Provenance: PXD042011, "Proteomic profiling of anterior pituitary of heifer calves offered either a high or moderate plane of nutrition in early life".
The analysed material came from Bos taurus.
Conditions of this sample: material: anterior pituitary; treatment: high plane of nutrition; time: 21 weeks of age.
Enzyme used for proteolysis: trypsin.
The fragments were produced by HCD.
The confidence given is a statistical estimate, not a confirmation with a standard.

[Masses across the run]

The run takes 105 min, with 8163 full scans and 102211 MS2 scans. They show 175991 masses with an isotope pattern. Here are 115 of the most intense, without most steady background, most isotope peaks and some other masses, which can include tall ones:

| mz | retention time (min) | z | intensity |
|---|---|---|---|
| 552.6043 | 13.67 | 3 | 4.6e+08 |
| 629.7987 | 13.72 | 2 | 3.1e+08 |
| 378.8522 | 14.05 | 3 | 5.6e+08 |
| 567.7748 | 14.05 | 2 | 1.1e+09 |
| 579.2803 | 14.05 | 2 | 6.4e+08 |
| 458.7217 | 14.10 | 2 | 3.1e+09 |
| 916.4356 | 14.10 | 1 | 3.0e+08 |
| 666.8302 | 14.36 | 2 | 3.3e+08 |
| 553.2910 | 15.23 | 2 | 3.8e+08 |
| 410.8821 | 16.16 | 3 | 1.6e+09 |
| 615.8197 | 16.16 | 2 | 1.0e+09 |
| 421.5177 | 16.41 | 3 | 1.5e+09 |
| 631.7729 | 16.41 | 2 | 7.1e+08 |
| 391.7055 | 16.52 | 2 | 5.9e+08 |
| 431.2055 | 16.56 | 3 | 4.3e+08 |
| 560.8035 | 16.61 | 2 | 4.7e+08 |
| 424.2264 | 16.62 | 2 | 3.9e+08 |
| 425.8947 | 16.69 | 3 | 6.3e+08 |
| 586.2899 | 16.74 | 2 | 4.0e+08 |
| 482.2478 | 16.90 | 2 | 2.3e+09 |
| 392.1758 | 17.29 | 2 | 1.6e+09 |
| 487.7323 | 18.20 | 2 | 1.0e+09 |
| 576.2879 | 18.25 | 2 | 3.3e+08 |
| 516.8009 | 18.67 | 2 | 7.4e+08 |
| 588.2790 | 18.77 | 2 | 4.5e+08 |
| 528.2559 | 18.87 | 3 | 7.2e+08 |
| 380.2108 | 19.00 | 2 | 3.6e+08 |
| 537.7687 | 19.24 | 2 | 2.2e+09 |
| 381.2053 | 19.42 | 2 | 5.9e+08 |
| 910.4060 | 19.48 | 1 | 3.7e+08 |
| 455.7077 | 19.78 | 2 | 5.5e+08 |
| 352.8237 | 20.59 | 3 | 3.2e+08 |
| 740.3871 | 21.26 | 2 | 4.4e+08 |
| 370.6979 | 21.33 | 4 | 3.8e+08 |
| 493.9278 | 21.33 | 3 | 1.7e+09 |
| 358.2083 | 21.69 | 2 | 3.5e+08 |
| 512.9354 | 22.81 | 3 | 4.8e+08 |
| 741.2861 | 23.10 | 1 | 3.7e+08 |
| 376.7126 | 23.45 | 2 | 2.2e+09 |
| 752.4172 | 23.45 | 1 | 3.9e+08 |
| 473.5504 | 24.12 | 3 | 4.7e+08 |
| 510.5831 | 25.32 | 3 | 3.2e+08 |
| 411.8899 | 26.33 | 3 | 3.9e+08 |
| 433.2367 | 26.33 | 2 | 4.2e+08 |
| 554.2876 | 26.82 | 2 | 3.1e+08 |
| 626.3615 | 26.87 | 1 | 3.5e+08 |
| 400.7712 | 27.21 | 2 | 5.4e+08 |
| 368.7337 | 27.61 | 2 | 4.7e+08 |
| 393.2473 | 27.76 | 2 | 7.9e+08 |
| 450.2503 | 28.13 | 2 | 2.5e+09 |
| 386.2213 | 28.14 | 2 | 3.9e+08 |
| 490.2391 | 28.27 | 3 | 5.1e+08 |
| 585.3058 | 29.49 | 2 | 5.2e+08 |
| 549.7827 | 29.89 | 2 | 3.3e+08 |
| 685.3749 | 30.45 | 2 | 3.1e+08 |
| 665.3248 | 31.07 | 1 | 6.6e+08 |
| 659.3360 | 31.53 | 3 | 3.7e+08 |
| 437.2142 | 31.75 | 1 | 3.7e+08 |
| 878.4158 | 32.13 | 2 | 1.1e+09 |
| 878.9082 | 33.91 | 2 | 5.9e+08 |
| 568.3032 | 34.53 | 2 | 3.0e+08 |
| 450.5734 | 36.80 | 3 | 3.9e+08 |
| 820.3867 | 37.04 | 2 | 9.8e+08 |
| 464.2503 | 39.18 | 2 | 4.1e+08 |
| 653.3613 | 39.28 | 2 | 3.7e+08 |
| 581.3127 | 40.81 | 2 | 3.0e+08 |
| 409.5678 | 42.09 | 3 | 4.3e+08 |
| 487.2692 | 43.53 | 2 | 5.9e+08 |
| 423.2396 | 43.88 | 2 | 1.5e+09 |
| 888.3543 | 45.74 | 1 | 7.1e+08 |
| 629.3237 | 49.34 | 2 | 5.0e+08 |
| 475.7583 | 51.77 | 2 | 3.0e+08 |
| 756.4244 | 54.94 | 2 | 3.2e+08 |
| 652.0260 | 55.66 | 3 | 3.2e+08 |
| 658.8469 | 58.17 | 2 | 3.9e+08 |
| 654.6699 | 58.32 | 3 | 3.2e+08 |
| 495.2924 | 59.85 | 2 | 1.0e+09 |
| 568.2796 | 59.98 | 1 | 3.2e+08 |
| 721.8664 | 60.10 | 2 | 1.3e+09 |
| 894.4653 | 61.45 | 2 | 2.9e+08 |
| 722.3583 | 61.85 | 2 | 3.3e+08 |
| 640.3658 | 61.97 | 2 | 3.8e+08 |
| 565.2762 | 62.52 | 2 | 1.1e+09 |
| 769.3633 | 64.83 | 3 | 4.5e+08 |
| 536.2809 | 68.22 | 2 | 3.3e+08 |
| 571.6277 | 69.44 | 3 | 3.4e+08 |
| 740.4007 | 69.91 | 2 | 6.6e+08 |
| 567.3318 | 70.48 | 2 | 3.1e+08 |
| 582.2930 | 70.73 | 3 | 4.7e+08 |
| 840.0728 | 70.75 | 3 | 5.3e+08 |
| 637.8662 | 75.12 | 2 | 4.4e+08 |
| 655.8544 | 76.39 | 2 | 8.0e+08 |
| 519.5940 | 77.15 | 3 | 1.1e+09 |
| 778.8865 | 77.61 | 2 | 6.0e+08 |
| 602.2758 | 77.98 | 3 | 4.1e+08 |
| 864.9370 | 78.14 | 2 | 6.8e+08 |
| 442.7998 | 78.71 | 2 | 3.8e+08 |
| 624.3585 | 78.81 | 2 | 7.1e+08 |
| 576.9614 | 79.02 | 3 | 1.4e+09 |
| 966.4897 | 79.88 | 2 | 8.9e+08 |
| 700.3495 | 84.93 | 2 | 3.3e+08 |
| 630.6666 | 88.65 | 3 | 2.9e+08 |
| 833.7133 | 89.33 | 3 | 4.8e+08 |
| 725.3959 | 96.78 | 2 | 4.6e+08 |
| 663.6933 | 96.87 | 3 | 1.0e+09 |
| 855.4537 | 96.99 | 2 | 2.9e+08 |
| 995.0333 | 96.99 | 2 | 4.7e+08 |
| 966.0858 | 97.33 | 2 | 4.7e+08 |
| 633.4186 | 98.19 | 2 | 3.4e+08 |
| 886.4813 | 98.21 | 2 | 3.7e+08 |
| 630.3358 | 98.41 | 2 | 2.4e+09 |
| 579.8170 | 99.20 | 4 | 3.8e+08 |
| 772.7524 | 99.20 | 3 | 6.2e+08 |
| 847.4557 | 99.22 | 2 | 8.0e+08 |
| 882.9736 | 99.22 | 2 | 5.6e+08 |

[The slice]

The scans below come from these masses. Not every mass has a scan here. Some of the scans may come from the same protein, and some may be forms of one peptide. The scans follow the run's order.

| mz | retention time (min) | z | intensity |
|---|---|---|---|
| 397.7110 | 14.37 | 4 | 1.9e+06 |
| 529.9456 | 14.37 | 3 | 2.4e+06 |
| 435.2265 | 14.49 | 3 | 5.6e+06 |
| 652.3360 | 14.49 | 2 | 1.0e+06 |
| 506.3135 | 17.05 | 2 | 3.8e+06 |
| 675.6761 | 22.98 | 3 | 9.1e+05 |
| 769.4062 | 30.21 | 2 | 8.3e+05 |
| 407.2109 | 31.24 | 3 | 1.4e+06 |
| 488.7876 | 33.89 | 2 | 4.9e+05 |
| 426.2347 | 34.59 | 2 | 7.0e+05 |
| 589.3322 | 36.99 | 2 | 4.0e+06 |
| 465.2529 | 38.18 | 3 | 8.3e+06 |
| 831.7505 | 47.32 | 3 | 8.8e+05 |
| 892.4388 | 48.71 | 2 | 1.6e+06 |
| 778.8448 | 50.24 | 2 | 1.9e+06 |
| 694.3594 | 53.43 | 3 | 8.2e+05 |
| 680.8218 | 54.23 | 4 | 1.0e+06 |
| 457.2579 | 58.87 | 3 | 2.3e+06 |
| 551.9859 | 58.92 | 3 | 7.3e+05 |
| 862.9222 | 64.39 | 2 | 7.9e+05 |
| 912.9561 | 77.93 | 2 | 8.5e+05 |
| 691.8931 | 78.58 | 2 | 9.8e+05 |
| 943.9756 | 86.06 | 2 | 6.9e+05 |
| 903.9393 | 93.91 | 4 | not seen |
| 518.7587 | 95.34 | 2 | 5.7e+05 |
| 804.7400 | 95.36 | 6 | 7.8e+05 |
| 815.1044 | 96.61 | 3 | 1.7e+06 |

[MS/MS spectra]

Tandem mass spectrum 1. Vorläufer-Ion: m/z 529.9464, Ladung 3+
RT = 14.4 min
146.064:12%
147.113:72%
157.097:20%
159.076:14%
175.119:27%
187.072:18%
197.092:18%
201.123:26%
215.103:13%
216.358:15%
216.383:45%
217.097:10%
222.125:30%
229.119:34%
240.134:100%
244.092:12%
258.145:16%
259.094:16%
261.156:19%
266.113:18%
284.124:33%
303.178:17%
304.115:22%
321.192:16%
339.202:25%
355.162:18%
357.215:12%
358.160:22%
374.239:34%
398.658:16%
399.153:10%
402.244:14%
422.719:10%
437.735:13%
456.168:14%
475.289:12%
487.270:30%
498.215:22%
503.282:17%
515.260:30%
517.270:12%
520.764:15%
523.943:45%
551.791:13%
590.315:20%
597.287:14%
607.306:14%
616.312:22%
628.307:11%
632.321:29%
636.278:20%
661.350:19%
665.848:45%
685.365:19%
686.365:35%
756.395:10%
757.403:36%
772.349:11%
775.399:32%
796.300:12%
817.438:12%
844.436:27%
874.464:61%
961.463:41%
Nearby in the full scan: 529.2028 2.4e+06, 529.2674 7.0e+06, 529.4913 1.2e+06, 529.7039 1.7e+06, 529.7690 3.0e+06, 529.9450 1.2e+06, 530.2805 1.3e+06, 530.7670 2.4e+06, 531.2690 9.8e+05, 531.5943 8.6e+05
Suggested sequence: EKVEEVGGKEEGGLK
Probability correct: 0.99
Matched peaks:
b2-H2O 240.134
y1 147.113
y9 874.464
y13²⁺ 665.848
prec-H2O³⁺ 523.943
y4 374.239
y10²⁺ 487.270
y6 632.321
b3-H2O 339.202
y12²⁺ 616.312
int(VEE) 358.160
y5 503.282
b2 258.145
y12-H2O²⁺ 607.306
b5-H2O 597.287
y9²⁺ 437.735
y11²⁺ 551.791
b3 357.215
int(EGG) 244.092
y8 817.438
Further peaks fit a co-eluting peptide: VGENADSQIK/2 at m/z 530.77, with b2 157.097, y4 475.289, y5 590.315, y6 661.350, y7 775.399, y9 961.463

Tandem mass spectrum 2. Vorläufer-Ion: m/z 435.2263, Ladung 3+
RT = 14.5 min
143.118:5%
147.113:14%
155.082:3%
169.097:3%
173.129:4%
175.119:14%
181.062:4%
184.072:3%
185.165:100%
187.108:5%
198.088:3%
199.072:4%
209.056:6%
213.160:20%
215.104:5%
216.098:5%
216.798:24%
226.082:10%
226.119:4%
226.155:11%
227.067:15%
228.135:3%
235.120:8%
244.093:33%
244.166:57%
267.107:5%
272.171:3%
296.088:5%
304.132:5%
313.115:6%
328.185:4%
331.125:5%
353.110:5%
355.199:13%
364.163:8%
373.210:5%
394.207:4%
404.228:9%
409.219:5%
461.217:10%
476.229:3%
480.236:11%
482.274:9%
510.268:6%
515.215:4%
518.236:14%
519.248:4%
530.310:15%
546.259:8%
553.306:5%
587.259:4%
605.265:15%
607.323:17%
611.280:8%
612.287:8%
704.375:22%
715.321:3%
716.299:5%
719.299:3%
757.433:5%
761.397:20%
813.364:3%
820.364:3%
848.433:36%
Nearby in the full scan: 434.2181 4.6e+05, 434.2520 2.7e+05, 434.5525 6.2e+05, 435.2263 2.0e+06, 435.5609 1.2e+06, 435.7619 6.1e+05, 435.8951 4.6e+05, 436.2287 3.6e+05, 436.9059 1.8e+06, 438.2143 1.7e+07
Suggested sequence: LVDQSGPPHEPK
Probability correct: 0.99
Matched peaks:
a2 185.165
y2 244.166
y8 848.433
int(DQ) 244.093
y6 704.375
b2 213.160
y7 761.397
y5 607.323
y1 147.113
y3-H2O 355.199
y2-H2O 226.155
y9-NH3²⁺ 480.236
int(PPHE) 461.217
int(PHE) 364.163
y10²⁺ 546.259
int(PH) 235.120
y4 510.268
int(DQS-H2O) 313.115
int(DQS) 331.125
int(VD) 215.104
int(QS) 216.098
int(HE) 267.107
y3²⁺ 187.108
y3 373.210
b3 328.185
int(GP) 155.082
int(QS-H2O) 198.088

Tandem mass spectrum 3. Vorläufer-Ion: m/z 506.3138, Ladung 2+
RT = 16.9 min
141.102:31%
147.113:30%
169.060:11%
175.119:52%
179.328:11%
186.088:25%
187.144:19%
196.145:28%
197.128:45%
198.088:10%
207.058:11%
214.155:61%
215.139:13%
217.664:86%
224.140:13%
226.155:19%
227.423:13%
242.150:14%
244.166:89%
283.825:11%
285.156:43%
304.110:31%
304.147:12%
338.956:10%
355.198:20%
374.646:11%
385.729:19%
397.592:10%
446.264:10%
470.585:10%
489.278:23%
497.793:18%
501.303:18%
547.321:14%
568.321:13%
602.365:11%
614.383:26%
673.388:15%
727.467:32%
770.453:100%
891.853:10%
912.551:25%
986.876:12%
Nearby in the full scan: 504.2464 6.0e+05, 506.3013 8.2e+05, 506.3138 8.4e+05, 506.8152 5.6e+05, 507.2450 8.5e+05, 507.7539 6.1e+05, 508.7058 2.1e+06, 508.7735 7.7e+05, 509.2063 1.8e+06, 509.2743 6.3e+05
Suggested sequence: VGQILKEPK
Probability correct: 0.99
Matched peaks:
y2 244.166
b3 285.156
y6 727.467
y1 147.113
y5 614.383
y8 912.551
y3-H2O 355.198
y2-H2O 226.155
y4 501.303
y4-H2O²⁺ 242.150

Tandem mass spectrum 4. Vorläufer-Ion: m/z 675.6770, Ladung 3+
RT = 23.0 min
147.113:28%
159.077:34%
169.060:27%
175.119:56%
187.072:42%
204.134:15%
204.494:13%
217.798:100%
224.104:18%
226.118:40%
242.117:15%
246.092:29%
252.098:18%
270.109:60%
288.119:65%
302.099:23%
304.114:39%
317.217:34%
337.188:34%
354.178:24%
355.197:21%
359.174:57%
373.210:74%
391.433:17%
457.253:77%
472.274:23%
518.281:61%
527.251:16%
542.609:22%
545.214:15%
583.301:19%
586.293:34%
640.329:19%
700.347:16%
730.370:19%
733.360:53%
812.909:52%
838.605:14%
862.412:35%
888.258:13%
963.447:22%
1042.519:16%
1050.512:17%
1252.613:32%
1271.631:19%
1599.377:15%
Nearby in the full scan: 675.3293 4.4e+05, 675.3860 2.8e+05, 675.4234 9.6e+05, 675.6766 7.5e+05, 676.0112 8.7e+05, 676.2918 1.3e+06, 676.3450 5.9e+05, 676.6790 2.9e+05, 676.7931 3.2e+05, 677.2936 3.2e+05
Suggested sequence: EGTLPQQAASSPKEEVPEK
Probability correct: 0.99
Matched peaks:
y3 373.210
b3 288.119
b3-H2O 270.109
y15²⁺ 812.909
b2 187.072
a2 159.077
y1 147.113
b2-H2O 169.060
int(PQQ) 354.178
y4 472.274
y3-H2O 355.197
y5-H2O 583.301
y6 730.370
y12 1271.631
y13²⁺ 700.347
Further peaks fit a co-eluting peptide: DADSTEFEPNAR/2 at m/z 676.29, with y1 175.119, b3 302.099, y4 457.253, y5 586.293, y6 733.360, y8 963.447

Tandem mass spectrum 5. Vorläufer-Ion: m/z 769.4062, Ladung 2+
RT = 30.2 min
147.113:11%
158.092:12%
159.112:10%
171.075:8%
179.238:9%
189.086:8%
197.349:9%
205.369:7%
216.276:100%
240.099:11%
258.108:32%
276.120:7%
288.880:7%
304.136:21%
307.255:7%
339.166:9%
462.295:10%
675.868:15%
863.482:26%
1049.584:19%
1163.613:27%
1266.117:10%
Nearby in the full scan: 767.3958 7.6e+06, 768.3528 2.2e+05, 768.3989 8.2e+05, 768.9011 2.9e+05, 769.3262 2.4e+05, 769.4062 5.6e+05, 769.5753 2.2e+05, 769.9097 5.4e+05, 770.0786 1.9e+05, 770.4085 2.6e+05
Suggested sequence: TSSVNSVNTSVTTIK
Probability correct: 0.99
Matched peaks:
b3-H2O 258.108
y11 1163.613
y8 863.482
y10 1049.584
y1 147.113
y4 462.295
b2 189.086
b2-H2O 171.075
b3 276.120

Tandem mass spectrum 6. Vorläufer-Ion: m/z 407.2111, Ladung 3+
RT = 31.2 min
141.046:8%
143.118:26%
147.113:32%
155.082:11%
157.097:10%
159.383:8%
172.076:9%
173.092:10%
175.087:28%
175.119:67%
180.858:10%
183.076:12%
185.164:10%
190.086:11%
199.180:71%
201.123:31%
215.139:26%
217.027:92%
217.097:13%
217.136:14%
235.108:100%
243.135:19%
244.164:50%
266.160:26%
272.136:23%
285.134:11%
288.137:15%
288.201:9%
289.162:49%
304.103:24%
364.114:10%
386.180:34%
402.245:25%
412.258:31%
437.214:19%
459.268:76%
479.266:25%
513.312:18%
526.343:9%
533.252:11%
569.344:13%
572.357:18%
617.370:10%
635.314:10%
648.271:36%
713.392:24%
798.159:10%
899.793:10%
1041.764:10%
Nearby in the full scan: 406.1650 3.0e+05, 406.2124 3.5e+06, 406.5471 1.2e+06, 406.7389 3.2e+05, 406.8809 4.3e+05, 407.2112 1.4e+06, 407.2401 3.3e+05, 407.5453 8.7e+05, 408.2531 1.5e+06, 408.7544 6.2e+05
Suggested sequence: DFGRGDIGINR
Probability correct: 0.99
Matched peaks:
a2 235.108
y4 459.268
y1 175.119
y2 289.162
b6 648.271
int(GRGD) 386.180
y3 402.245
y9²⁺ 479.266
y2-NH3 272.136
y5 572.357
b5 533.252

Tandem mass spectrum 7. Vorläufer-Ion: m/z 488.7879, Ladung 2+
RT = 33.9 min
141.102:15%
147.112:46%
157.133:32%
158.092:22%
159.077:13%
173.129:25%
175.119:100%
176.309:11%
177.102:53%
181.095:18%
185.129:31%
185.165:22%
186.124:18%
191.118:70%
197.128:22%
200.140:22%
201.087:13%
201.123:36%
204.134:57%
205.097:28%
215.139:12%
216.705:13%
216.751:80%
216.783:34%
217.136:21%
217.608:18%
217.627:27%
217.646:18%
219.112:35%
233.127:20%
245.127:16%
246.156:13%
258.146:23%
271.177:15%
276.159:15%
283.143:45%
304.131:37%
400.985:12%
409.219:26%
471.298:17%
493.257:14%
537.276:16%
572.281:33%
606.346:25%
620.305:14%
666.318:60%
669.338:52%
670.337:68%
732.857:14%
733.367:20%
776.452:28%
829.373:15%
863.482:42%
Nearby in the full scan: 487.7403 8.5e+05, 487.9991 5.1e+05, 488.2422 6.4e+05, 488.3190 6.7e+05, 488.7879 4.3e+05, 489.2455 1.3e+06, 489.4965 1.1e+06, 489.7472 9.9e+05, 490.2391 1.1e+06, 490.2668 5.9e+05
Suggested sequence: LSGLLTGTSK
Probability correct: 0.99
Matched peaks:
y1 147.112
y9 863.482
b2 201.123
y8 776.452
y6 606.346
a2 173.129
b3 258.146
y5 493.257

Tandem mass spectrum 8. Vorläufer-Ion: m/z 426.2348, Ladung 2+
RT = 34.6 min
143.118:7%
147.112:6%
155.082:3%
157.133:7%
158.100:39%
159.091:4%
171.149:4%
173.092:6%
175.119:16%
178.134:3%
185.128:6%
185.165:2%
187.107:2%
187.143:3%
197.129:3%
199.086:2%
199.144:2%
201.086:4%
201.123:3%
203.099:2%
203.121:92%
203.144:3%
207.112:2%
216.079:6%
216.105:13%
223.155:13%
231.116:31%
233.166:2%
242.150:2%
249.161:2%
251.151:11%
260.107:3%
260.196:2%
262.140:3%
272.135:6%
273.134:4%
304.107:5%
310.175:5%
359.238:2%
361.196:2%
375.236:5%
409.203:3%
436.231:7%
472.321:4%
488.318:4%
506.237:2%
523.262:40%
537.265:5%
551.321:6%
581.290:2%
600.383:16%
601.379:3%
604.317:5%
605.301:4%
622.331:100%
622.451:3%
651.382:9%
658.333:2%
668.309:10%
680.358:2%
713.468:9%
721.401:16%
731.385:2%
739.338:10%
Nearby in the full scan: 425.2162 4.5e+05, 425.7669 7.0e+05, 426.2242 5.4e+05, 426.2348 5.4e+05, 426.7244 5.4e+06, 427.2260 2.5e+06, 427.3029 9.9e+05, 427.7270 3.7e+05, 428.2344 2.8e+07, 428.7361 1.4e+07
Suggested sequence: AEYISLR
Probability correct: 0.90
Matched peaks:
y1 175.119
y5 651.382
a2 173.092
y3 375.236
b2 201.086
y4 488.318

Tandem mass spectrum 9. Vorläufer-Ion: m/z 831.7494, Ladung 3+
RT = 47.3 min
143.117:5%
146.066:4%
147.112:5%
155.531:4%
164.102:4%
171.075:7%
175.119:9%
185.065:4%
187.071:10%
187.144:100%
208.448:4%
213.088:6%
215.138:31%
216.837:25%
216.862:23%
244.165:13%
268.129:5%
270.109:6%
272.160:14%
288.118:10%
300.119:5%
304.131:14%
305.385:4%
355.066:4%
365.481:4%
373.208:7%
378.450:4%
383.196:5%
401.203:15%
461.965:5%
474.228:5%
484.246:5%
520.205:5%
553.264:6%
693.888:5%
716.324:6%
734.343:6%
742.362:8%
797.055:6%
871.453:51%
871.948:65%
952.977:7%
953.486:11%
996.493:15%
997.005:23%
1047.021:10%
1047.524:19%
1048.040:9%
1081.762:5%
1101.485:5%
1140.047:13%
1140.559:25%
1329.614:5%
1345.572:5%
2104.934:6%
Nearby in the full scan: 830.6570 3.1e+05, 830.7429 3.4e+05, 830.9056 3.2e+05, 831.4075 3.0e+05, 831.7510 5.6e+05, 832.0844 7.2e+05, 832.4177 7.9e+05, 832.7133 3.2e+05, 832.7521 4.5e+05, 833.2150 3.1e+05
Suggested sequence: TLGETSYPVENASAPRPSSQFVR
Probability correct: 0.90
Matched peaks:
a2 187.144
y16²⁺ 13C 871.948
y16²⁺ 871.453
b2 215.138
y19²⁺ 13C 1047.524
b4 401.203
y18²⁺ 996.493
b3 272.160
a3 244.165
y21²⁺ 1140.047
y17²⁺ 13C 953.486
int(GE) 187.071
int(GET) 288.118
y19²⁺ 1047.021
y1 175.119
a4 373.208
y17²⁺ 952.977
b7-H2O 734.343
int(GET-H2O) 270.109
b4-H2O 383.196
b5-H2O 484.246

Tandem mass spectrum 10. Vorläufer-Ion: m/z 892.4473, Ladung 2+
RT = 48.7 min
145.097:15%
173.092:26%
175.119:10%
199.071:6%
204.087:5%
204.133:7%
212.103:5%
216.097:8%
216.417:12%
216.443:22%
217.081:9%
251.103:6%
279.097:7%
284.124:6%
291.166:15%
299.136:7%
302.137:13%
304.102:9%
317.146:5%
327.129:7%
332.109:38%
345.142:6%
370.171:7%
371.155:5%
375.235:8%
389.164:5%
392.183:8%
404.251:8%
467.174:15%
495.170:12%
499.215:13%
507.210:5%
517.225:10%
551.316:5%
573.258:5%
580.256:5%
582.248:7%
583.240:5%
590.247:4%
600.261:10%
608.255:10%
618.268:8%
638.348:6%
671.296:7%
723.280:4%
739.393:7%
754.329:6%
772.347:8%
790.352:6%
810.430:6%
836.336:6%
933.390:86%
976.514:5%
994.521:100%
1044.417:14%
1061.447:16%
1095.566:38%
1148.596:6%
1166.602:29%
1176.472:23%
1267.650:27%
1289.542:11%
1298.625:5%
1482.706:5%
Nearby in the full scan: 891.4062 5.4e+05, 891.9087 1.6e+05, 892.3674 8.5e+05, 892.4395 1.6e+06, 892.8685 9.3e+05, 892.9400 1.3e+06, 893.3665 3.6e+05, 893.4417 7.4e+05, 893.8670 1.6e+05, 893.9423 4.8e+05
Suggested sequence: TAESQTATPSATSFLSGK
Probability correct: 0.90
Matched peaks:
y10 994.521
y11 1095.566
y12 1166.602
y13 1267.650
b2 173.092
y3 291.166
a2 145.097
b5-H2O 499.215
b3 302.137
b6-H2O 600.261
b5 517.225
int(ES) 217.081
b8-H2O 772.347
y4 404.251
b6 618.268
int(SQ) 216.097
y7 739.393
b7-H2O 671.296
int(SQT-H2O) 299.136
int(ESQ-H2O) 327.129
y2 204.133
int(ES-H2O) 199.071
y12-H2O 1148.596
int(ESQ) 345.142
y8 810.430
b3-H2O 284.124
b8 790.352
y6 638.348
y5 551.316
int(SQT) 317.146
b4 389.164
y10-H2O 976.514
b4-H2O 371.155

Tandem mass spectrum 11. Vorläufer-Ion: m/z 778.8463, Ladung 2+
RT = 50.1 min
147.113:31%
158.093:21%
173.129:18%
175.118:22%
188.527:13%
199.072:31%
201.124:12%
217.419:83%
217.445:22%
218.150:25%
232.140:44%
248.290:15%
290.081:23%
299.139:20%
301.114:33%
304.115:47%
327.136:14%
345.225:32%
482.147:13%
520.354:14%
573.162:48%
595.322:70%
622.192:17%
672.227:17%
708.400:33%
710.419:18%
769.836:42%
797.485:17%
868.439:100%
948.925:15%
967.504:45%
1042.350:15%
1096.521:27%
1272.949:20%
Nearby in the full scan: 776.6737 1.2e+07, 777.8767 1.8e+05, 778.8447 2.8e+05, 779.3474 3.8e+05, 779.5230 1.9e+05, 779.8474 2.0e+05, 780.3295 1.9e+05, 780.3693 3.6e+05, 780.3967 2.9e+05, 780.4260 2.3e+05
Suggested sequence: QGDC[Carbamidomethyl]EVC[Carbamidomethyl]ISYLGR
Probability correct: 0.99
Matched peaks:
y7 868.439
y5 595.322
b5-NH3 573.162
y8 967.504
y2 232.140
prec-H2O²⁺ 769.836
b3 301.114
y6 708.400
y3 345.225
int(C[Carbamidomethyl]E) 290.081
y1 175.118
a2 158.093
int(IS-CO) 173.129
b6-NH3 672.227
int(IS) 201.124

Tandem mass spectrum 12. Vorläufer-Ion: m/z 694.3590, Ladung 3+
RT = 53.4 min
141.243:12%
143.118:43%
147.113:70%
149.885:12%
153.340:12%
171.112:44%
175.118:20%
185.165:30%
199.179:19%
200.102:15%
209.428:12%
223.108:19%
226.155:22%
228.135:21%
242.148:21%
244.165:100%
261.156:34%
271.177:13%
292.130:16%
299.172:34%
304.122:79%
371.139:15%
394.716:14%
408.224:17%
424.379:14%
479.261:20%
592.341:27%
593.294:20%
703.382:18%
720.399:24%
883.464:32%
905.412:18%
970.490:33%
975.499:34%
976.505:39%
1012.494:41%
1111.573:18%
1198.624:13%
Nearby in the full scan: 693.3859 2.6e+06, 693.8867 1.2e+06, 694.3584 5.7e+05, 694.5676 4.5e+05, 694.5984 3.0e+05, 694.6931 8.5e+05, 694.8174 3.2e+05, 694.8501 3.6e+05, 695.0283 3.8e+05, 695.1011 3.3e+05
Suggested sequence: VAQGIREEEVSYQLAFNK
Probability correct: 0.99
Matched peaks:
y1 147.113
b2 171.112
a2 143.118
b9 1012.494
y2 261.156
b3 299.172
y8 970.490
b8 883.464
y5 592.341
y6 720.399
int(QL) 242.148
y4 479.261
y6-NH3 703.382
b10 1111.573
y3 408.224
int(YQ) 292.130
int(AQ) 200.102
b11 1198.624
a3 271.177

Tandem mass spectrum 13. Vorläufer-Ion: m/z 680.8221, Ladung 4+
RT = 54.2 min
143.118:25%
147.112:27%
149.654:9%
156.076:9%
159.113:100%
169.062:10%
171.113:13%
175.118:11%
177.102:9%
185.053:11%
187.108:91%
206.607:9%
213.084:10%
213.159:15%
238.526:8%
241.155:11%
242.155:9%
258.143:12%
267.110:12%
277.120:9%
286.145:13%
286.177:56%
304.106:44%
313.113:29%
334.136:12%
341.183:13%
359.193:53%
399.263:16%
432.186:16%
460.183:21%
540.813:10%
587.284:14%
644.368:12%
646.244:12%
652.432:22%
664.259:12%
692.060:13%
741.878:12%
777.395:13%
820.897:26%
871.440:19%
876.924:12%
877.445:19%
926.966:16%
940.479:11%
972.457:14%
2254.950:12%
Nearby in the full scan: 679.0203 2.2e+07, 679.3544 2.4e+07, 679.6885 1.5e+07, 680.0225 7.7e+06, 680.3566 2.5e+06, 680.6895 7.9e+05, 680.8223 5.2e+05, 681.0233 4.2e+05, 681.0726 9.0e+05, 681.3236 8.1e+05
Suggested sequence: EGSGFEGLDSSTANSVELEELRHEK
Probability correct: 0.90
Matched peaks:
b4-H2O 313.113
y1 147.112
b5-H2O 460.183
y15²⁺ 871.440
y17²⁺ 972.457
y13²⁺ 777.395
y12²⁺ 741.878
b7 664.259
b7-H2O 646.244
y2-H2O 258.143
int(GFE) 334.136
y7 940.479
b2-H2O 169.062

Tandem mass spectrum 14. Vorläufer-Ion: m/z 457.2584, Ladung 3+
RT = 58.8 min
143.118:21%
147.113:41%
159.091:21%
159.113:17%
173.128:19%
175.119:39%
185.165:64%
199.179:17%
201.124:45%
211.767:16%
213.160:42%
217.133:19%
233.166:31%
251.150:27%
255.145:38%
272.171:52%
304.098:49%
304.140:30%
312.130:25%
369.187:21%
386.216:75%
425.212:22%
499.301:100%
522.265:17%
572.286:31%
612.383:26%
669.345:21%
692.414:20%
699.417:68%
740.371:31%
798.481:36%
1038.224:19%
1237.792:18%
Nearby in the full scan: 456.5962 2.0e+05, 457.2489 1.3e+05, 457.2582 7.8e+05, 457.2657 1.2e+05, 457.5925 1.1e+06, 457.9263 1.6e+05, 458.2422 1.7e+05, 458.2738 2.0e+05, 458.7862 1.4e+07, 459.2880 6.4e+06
Suggested sequence: FSSHLVSLLNPR
Probability correct: 0.99
Matched peaks:
y4 499.301
y3 386.216
y6 699.417
int(LV-CO) 185.165
y2 272.171
int(SL) 201.124
int(LV) 213.160
y1 175.119
y2-NH3 255.145
y7 798.481
b7-H2O 740.371
b5 572.286
int(HL) 251.150
y5 612.383
int(SSH) 312.130
int(SSHL) 425.212
y3-NH3 369.187
int(SL-CO) 173.128

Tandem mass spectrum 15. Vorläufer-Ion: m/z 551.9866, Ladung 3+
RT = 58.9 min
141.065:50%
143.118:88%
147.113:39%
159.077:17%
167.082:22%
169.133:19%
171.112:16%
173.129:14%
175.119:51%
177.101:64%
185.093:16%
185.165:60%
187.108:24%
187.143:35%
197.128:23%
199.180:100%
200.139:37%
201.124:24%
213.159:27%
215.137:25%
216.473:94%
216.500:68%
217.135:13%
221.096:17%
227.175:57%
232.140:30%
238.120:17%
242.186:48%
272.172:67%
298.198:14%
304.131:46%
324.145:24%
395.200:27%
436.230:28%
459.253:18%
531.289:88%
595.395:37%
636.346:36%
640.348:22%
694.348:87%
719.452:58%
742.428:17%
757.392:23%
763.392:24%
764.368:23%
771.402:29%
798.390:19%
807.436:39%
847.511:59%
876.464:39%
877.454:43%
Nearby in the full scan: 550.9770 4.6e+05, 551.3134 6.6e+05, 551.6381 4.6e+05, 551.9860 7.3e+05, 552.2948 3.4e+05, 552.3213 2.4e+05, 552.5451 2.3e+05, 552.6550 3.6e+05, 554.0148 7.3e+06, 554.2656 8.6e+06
Suggested sequence: [Carbamidomethyl]-LVRPPVQIYGIEGR
Probability correct: 0.80
Matched peaks:
a1 143.118
y5 531.289
y6 694.348
b7 847.511
b6 719.452
y1 175.119
a2 242.186
y7 807.436
y2 232.140
y8-H2O²⁺ 459.253
y13²⁺ 742.428
b1 171.112

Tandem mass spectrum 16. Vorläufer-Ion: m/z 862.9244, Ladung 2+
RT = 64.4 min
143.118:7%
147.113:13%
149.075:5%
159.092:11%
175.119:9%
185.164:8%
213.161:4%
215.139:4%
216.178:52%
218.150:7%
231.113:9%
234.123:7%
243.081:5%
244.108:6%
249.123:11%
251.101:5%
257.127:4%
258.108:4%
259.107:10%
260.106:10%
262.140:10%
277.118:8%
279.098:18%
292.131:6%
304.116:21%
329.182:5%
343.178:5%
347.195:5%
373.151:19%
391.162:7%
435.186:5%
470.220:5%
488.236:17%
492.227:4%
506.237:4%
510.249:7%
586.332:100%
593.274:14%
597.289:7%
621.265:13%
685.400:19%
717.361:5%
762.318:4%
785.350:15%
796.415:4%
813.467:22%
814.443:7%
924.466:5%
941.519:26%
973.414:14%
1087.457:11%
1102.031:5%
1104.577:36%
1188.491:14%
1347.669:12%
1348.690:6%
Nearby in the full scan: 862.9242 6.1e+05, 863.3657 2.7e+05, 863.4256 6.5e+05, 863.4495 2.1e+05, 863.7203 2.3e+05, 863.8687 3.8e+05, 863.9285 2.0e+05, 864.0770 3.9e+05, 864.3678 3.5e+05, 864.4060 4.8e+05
Suggested sequence: YGVDWYQQVPGSGLR
Probability correct: 0.99
Matched peaks:
y6 586.332
y10 1104.577
y9 941.519
y8 813.467
y7 685.400
a5 593.274
b5 621.265
imm W 159.092
y1 175.119
b4 435.186
Further peaks fit a co-eluting peptide: EFNFTNGMGMSYEAK/2 at m/z 863.37, with y1 147.113, y2 218.150, b2 277.118, y3 347.195, b3 391.162, y5 597.289, y7 785.350, y9 973.414, y10 1087.457

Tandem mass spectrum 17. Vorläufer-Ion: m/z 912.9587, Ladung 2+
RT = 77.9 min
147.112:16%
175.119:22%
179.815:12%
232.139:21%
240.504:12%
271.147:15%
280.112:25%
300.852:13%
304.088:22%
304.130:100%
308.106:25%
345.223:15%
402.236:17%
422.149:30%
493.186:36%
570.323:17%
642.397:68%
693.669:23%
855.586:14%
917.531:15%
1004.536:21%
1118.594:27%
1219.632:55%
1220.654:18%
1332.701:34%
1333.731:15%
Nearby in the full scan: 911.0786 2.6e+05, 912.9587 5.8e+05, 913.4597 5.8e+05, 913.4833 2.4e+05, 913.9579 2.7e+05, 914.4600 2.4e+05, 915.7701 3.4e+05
Suggested sequence: C[Carbamidomethyl]FNALTNSFQPSLLGR
Probability correct: 0.99
Matched peaks:
y6 642.397
y11 1219.632
b4 493.186
y12 1332.701
b3 422.149
y10 1118.594
a2 280.112
b2 308.106
y1 175.119
y9 1004.536
y2 232.139
y3 345.223
y8 917.531

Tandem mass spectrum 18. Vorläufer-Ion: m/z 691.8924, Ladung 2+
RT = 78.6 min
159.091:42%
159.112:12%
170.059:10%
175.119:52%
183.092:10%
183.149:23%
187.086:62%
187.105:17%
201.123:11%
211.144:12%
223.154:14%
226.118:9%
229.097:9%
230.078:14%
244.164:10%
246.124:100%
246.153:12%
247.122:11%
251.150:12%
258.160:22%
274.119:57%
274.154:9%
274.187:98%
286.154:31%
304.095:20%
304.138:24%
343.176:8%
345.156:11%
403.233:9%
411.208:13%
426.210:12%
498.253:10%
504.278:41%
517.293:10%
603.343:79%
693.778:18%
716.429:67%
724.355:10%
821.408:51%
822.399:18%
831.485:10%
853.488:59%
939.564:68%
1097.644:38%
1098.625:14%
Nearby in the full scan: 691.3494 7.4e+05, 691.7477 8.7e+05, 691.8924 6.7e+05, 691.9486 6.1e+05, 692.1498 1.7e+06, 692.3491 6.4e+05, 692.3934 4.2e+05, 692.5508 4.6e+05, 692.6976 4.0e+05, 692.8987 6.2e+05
Suggested sequence: VWGTPLLQLEAR
Probability correct: 0.90
Matched peaks:
y8 939.564
y1 175.119
imm W 159.091
y10 1097.644
b2 286.154
a2 258.160
b4-H2O 426.210
y2 246.153
int(WGT) 345.156
b3 343.176

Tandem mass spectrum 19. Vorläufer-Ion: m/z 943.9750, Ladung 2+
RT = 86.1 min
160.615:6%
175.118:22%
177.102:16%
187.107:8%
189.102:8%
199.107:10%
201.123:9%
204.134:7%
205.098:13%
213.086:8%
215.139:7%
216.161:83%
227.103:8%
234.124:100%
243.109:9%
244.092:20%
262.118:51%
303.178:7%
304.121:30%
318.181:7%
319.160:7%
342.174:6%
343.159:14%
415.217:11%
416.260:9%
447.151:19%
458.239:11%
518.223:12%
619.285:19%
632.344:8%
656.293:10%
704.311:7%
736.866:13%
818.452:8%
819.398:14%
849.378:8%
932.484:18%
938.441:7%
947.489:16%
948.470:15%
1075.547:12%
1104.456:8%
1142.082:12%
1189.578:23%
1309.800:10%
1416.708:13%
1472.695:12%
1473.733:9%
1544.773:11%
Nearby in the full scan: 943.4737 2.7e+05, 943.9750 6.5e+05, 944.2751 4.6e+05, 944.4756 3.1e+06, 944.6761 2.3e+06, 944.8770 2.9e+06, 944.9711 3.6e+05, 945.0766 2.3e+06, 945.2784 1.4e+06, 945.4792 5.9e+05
Suggested sequence: NEVQNLNQEMASLLQR
Probability correct: 0.99
Matched peaks:
y10 1189.578
y1 175.118
b2 244.092
y8 947.489
b3 343.159
y12 1416.708
y9 1075.547
y13 1544.773
y3 416.260
y7 818.452
y2 303.178
int(VQN) 342.174

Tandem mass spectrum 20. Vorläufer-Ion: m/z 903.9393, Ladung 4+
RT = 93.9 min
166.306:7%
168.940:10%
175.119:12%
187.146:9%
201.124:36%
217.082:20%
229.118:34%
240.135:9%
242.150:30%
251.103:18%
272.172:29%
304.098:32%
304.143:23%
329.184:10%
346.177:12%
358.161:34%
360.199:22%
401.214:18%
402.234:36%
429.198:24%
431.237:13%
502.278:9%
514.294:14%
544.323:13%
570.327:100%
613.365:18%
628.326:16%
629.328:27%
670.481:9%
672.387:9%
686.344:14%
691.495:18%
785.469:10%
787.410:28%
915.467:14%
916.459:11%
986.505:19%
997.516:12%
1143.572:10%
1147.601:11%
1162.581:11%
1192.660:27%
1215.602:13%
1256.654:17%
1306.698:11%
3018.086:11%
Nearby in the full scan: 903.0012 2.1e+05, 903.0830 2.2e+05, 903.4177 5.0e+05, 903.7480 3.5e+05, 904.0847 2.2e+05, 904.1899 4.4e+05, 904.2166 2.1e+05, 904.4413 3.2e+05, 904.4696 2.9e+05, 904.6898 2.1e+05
Suggested sequence: SELQDIEAQQVSEAESAREQLQDLQDQIAGQR
Probability correct: 0.90
Matched peaks:
y7 787.410
y3 360.199
b2 217.082
b6 686.344
y8 915.467
y4 431.237
y5 544.323
y1 175.119
y10 1143.572
y6 672.387

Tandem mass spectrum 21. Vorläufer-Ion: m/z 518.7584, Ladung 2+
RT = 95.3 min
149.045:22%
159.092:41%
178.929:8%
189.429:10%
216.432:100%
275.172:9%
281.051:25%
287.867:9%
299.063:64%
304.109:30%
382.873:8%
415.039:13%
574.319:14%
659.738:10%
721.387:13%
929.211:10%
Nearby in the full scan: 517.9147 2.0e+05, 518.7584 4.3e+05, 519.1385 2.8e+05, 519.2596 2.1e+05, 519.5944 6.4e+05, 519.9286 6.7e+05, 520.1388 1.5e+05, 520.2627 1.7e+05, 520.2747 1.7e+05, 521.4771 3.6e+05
Suggested sequence: [Acetyl]-SWFADLAGK
Probability correct: 0.90
Matched peaks:
imm W 159.092
y6 574.319
y7 721.387
y3 275.172

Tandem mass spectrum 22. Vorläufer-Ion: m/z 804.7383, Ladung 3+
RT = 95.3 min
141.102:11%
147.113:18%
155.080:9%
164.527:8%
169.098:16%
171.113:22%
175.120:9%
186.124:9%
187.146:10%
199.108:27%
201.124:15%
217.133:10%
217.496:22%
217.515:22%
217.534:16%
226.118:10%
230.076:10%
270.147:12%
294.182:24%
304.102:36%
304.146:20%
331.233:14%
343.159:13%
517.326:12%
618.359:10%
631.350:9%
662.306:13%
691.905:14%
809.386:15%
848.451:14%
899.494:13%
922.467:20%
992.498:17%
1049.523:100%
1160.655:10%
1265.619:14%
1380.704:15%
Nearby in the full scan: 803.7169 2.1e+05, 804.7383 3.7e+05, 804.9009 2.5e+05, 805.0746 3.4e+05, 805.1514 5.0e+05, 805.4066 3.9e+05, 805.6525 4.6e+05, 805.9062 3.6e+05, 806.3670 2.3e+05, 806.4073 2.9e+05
Suggested sequence: SSKPFDFILDNVGGSTETWALK
Probability correct: 0.90
Matched peaks:
y10 1049.523
b8 922.467
y1 147.113
y9 992.498
b7 809.386
y3 331.233
y7 848.451
b6 662.306
int(LDN) 343.159
y5 618.359

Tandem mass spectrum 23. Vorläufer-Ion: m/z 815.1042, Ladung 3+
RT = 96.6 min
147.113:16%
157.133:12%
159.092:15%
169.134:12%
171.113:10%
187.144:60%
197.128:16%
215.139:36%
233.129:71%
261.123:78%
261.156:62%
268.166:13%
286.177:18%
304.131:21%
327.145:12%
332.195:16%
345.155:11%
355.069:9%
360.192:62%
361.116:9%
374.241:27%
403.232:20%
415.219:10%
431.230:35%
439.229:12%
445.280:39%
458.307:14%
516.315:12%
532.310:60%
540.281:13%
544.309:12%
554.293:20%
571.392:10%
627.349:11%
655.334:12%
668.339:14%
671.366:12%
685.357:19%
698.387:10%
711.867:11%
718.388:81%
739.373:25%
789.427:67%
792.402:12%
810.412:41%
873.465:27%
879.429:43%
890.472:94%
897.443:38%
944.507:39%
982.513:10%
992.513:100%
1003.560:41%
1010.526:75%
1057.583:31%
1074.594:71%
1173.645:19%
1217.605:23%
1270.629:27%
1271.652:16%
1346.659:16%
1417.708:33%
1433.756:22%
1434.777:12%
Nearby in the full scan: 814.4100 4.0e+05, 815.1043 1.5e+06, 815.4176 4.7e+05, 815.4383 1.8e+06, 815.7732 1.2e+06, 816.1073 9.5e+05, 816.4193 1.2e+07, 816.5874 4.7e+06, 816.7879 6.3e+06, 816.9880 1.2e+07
Suggested sequence: SLTHTQAASLPYVALTAWSAINK
Probability correct: 0.99
Matched peaks:
b10-H2O 992.513
y8 890.472
y6 718.388
int(PY) 261.123
b10 1010.526
int(PY-CO) 233.129
y10 1074.594
y7 789.427
y2 261.156
int(PYV) 360.192
y5 532.310
int(LT-CO) 187.144
b9-H2O 879.429
y9 1003.560
b8 810.412
y4 445.280
b9 897.443
int(LT) 215.139
int(PYVA) 431.230
b12 1270.629
y3 374.241
b7 739.373
b11²⁺ 554.293
b13²⁺ 685.357
int(ALT) 286.177
y1 147.113
int(LT-H2O) 197.128
imm W 159.092
b6 668.339
int(ALT-H2O) 268.166
b5 540.281
int(AWS-H2O) 327.145
int(PYVAL) 544.309
b8-H2O 792.402
b4 439.229
b14-H2O²⁺ 711.867
int(AWS) 345.155
int(VA) 171.113

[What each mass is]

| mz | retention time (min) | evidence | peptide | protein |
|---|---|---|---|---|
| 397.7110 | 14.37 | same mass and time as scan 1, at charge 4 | EKVEEVGGKEEGGLK | NEFM |
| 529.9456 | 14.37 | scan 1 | EKVEEVGGKEEGGLK | NEFM |
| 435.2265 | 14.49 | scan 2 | LVDQSGPPHEPK | ADAR |
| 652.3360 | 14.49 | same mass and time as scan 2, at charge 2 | LVDQSGPPHEPK | ADAR |
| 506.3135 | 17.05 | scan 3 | VGQILKEPK | ATP5PO |
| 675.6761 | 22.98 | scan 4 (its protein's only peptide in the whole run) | EGTLPQQAASSPKEEVPEK | MAP7D2 (rests on one peptide) |
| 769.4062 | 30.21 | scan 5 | TSSVNSVNTSVTTIK | GOLGA5 |
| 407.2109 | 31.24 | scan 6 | DFGRGDIGINR | MYEF2 |
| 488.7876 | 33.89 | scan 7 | LSGLLTGTSK | LARP4B |
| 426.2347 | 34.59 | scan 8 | AEYISLR | UACA |
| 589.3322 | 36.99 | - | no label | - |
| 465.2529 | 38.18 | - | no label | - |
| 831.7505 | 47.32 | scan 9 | TLGETSYPVENASAPRPSSQFVR | GOLGA5 |
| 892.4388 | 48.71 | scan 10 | TAESQTATPSATSFLSGK | ADAR |
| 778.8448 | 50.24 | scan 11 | QGDC[Carbamidomethyl]EVC[Carbamidomethyl]ISYLGR | MANF |
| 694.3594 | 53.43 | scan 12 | VAQGIREEEVSYQLAFNK | EXOC1 |
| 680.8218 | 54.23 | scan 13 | EGSGFEGLDSSTANSVELEELRHEK | GOLGA5 |
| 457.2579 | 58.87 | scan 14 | FSSHLVSLLNPR | PLAA |
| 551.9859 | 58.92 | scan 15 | [Carbamidomethyl]-LVRPPVQIYGIEGR (uncertain) | ATP5PO, if the peptide is right |
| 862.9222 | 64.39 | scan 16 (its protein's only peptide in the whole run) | YGVDWYQQVPGSGLR | Ig lamda chain variable region (A0A6B9SDW4) (rests on one peptide) |
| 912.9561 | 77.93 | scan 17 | C[Carbamidomethyl]FNALTNSFQPSLLGR | ADAR |
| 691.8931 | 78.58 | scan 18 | VWGTPLLQLEAR | LARP4B |
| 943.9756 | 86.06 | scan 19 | NEVQNLNQEMASLLQR | GOLGA5 |
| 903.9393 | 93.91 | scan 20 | SELQDIEAQQVSEAESAREQLQDLQDQIAGQR | GOLGA5 |
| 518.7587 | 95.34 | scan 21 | [Acetyl]-SWFADLAGK | GOLGA5 |
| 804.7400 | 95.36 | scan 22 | SSKPFDFILDNVGGSTETWALK | RTN4IP1 |
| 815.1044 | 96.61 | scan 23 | SLTHTQAASLPYVALTAWSAINK | RTN4IP1 |

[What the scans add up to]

- Scans 2, 10 and 17: 3 peptides of Double-stranded RNA-specific adenosine deaminase (ADAR, A0AAA9S255). These scans cover residues 621-638, 771-782 and 876-891 of its 1251 residues.
- Scans 5, 9, 13, 19, 20 and 21: 6 peptides of Golgin subfamily A member 5 (GOLGA5, A5D7A5). These scans cover residues 2-10, 91-113, 156-170, 237-252, 452-476 and 495-526 of its 732 residues.
- Scans 7 and 18: 2 peptides of La ribonucleoprotein 4B (LARP4B, A0A3Q1LR80). These scans cover residues 97-108 and 586-595 of its 765 residues.
- Scans 22 and 23: 2 peptides of NAD(P)H oxidoreductase RTN4IP1, mitochondrial (RTN4IP1, Q0VC50). These scans cover residues 172-194 and 266-287 of its 396 residues.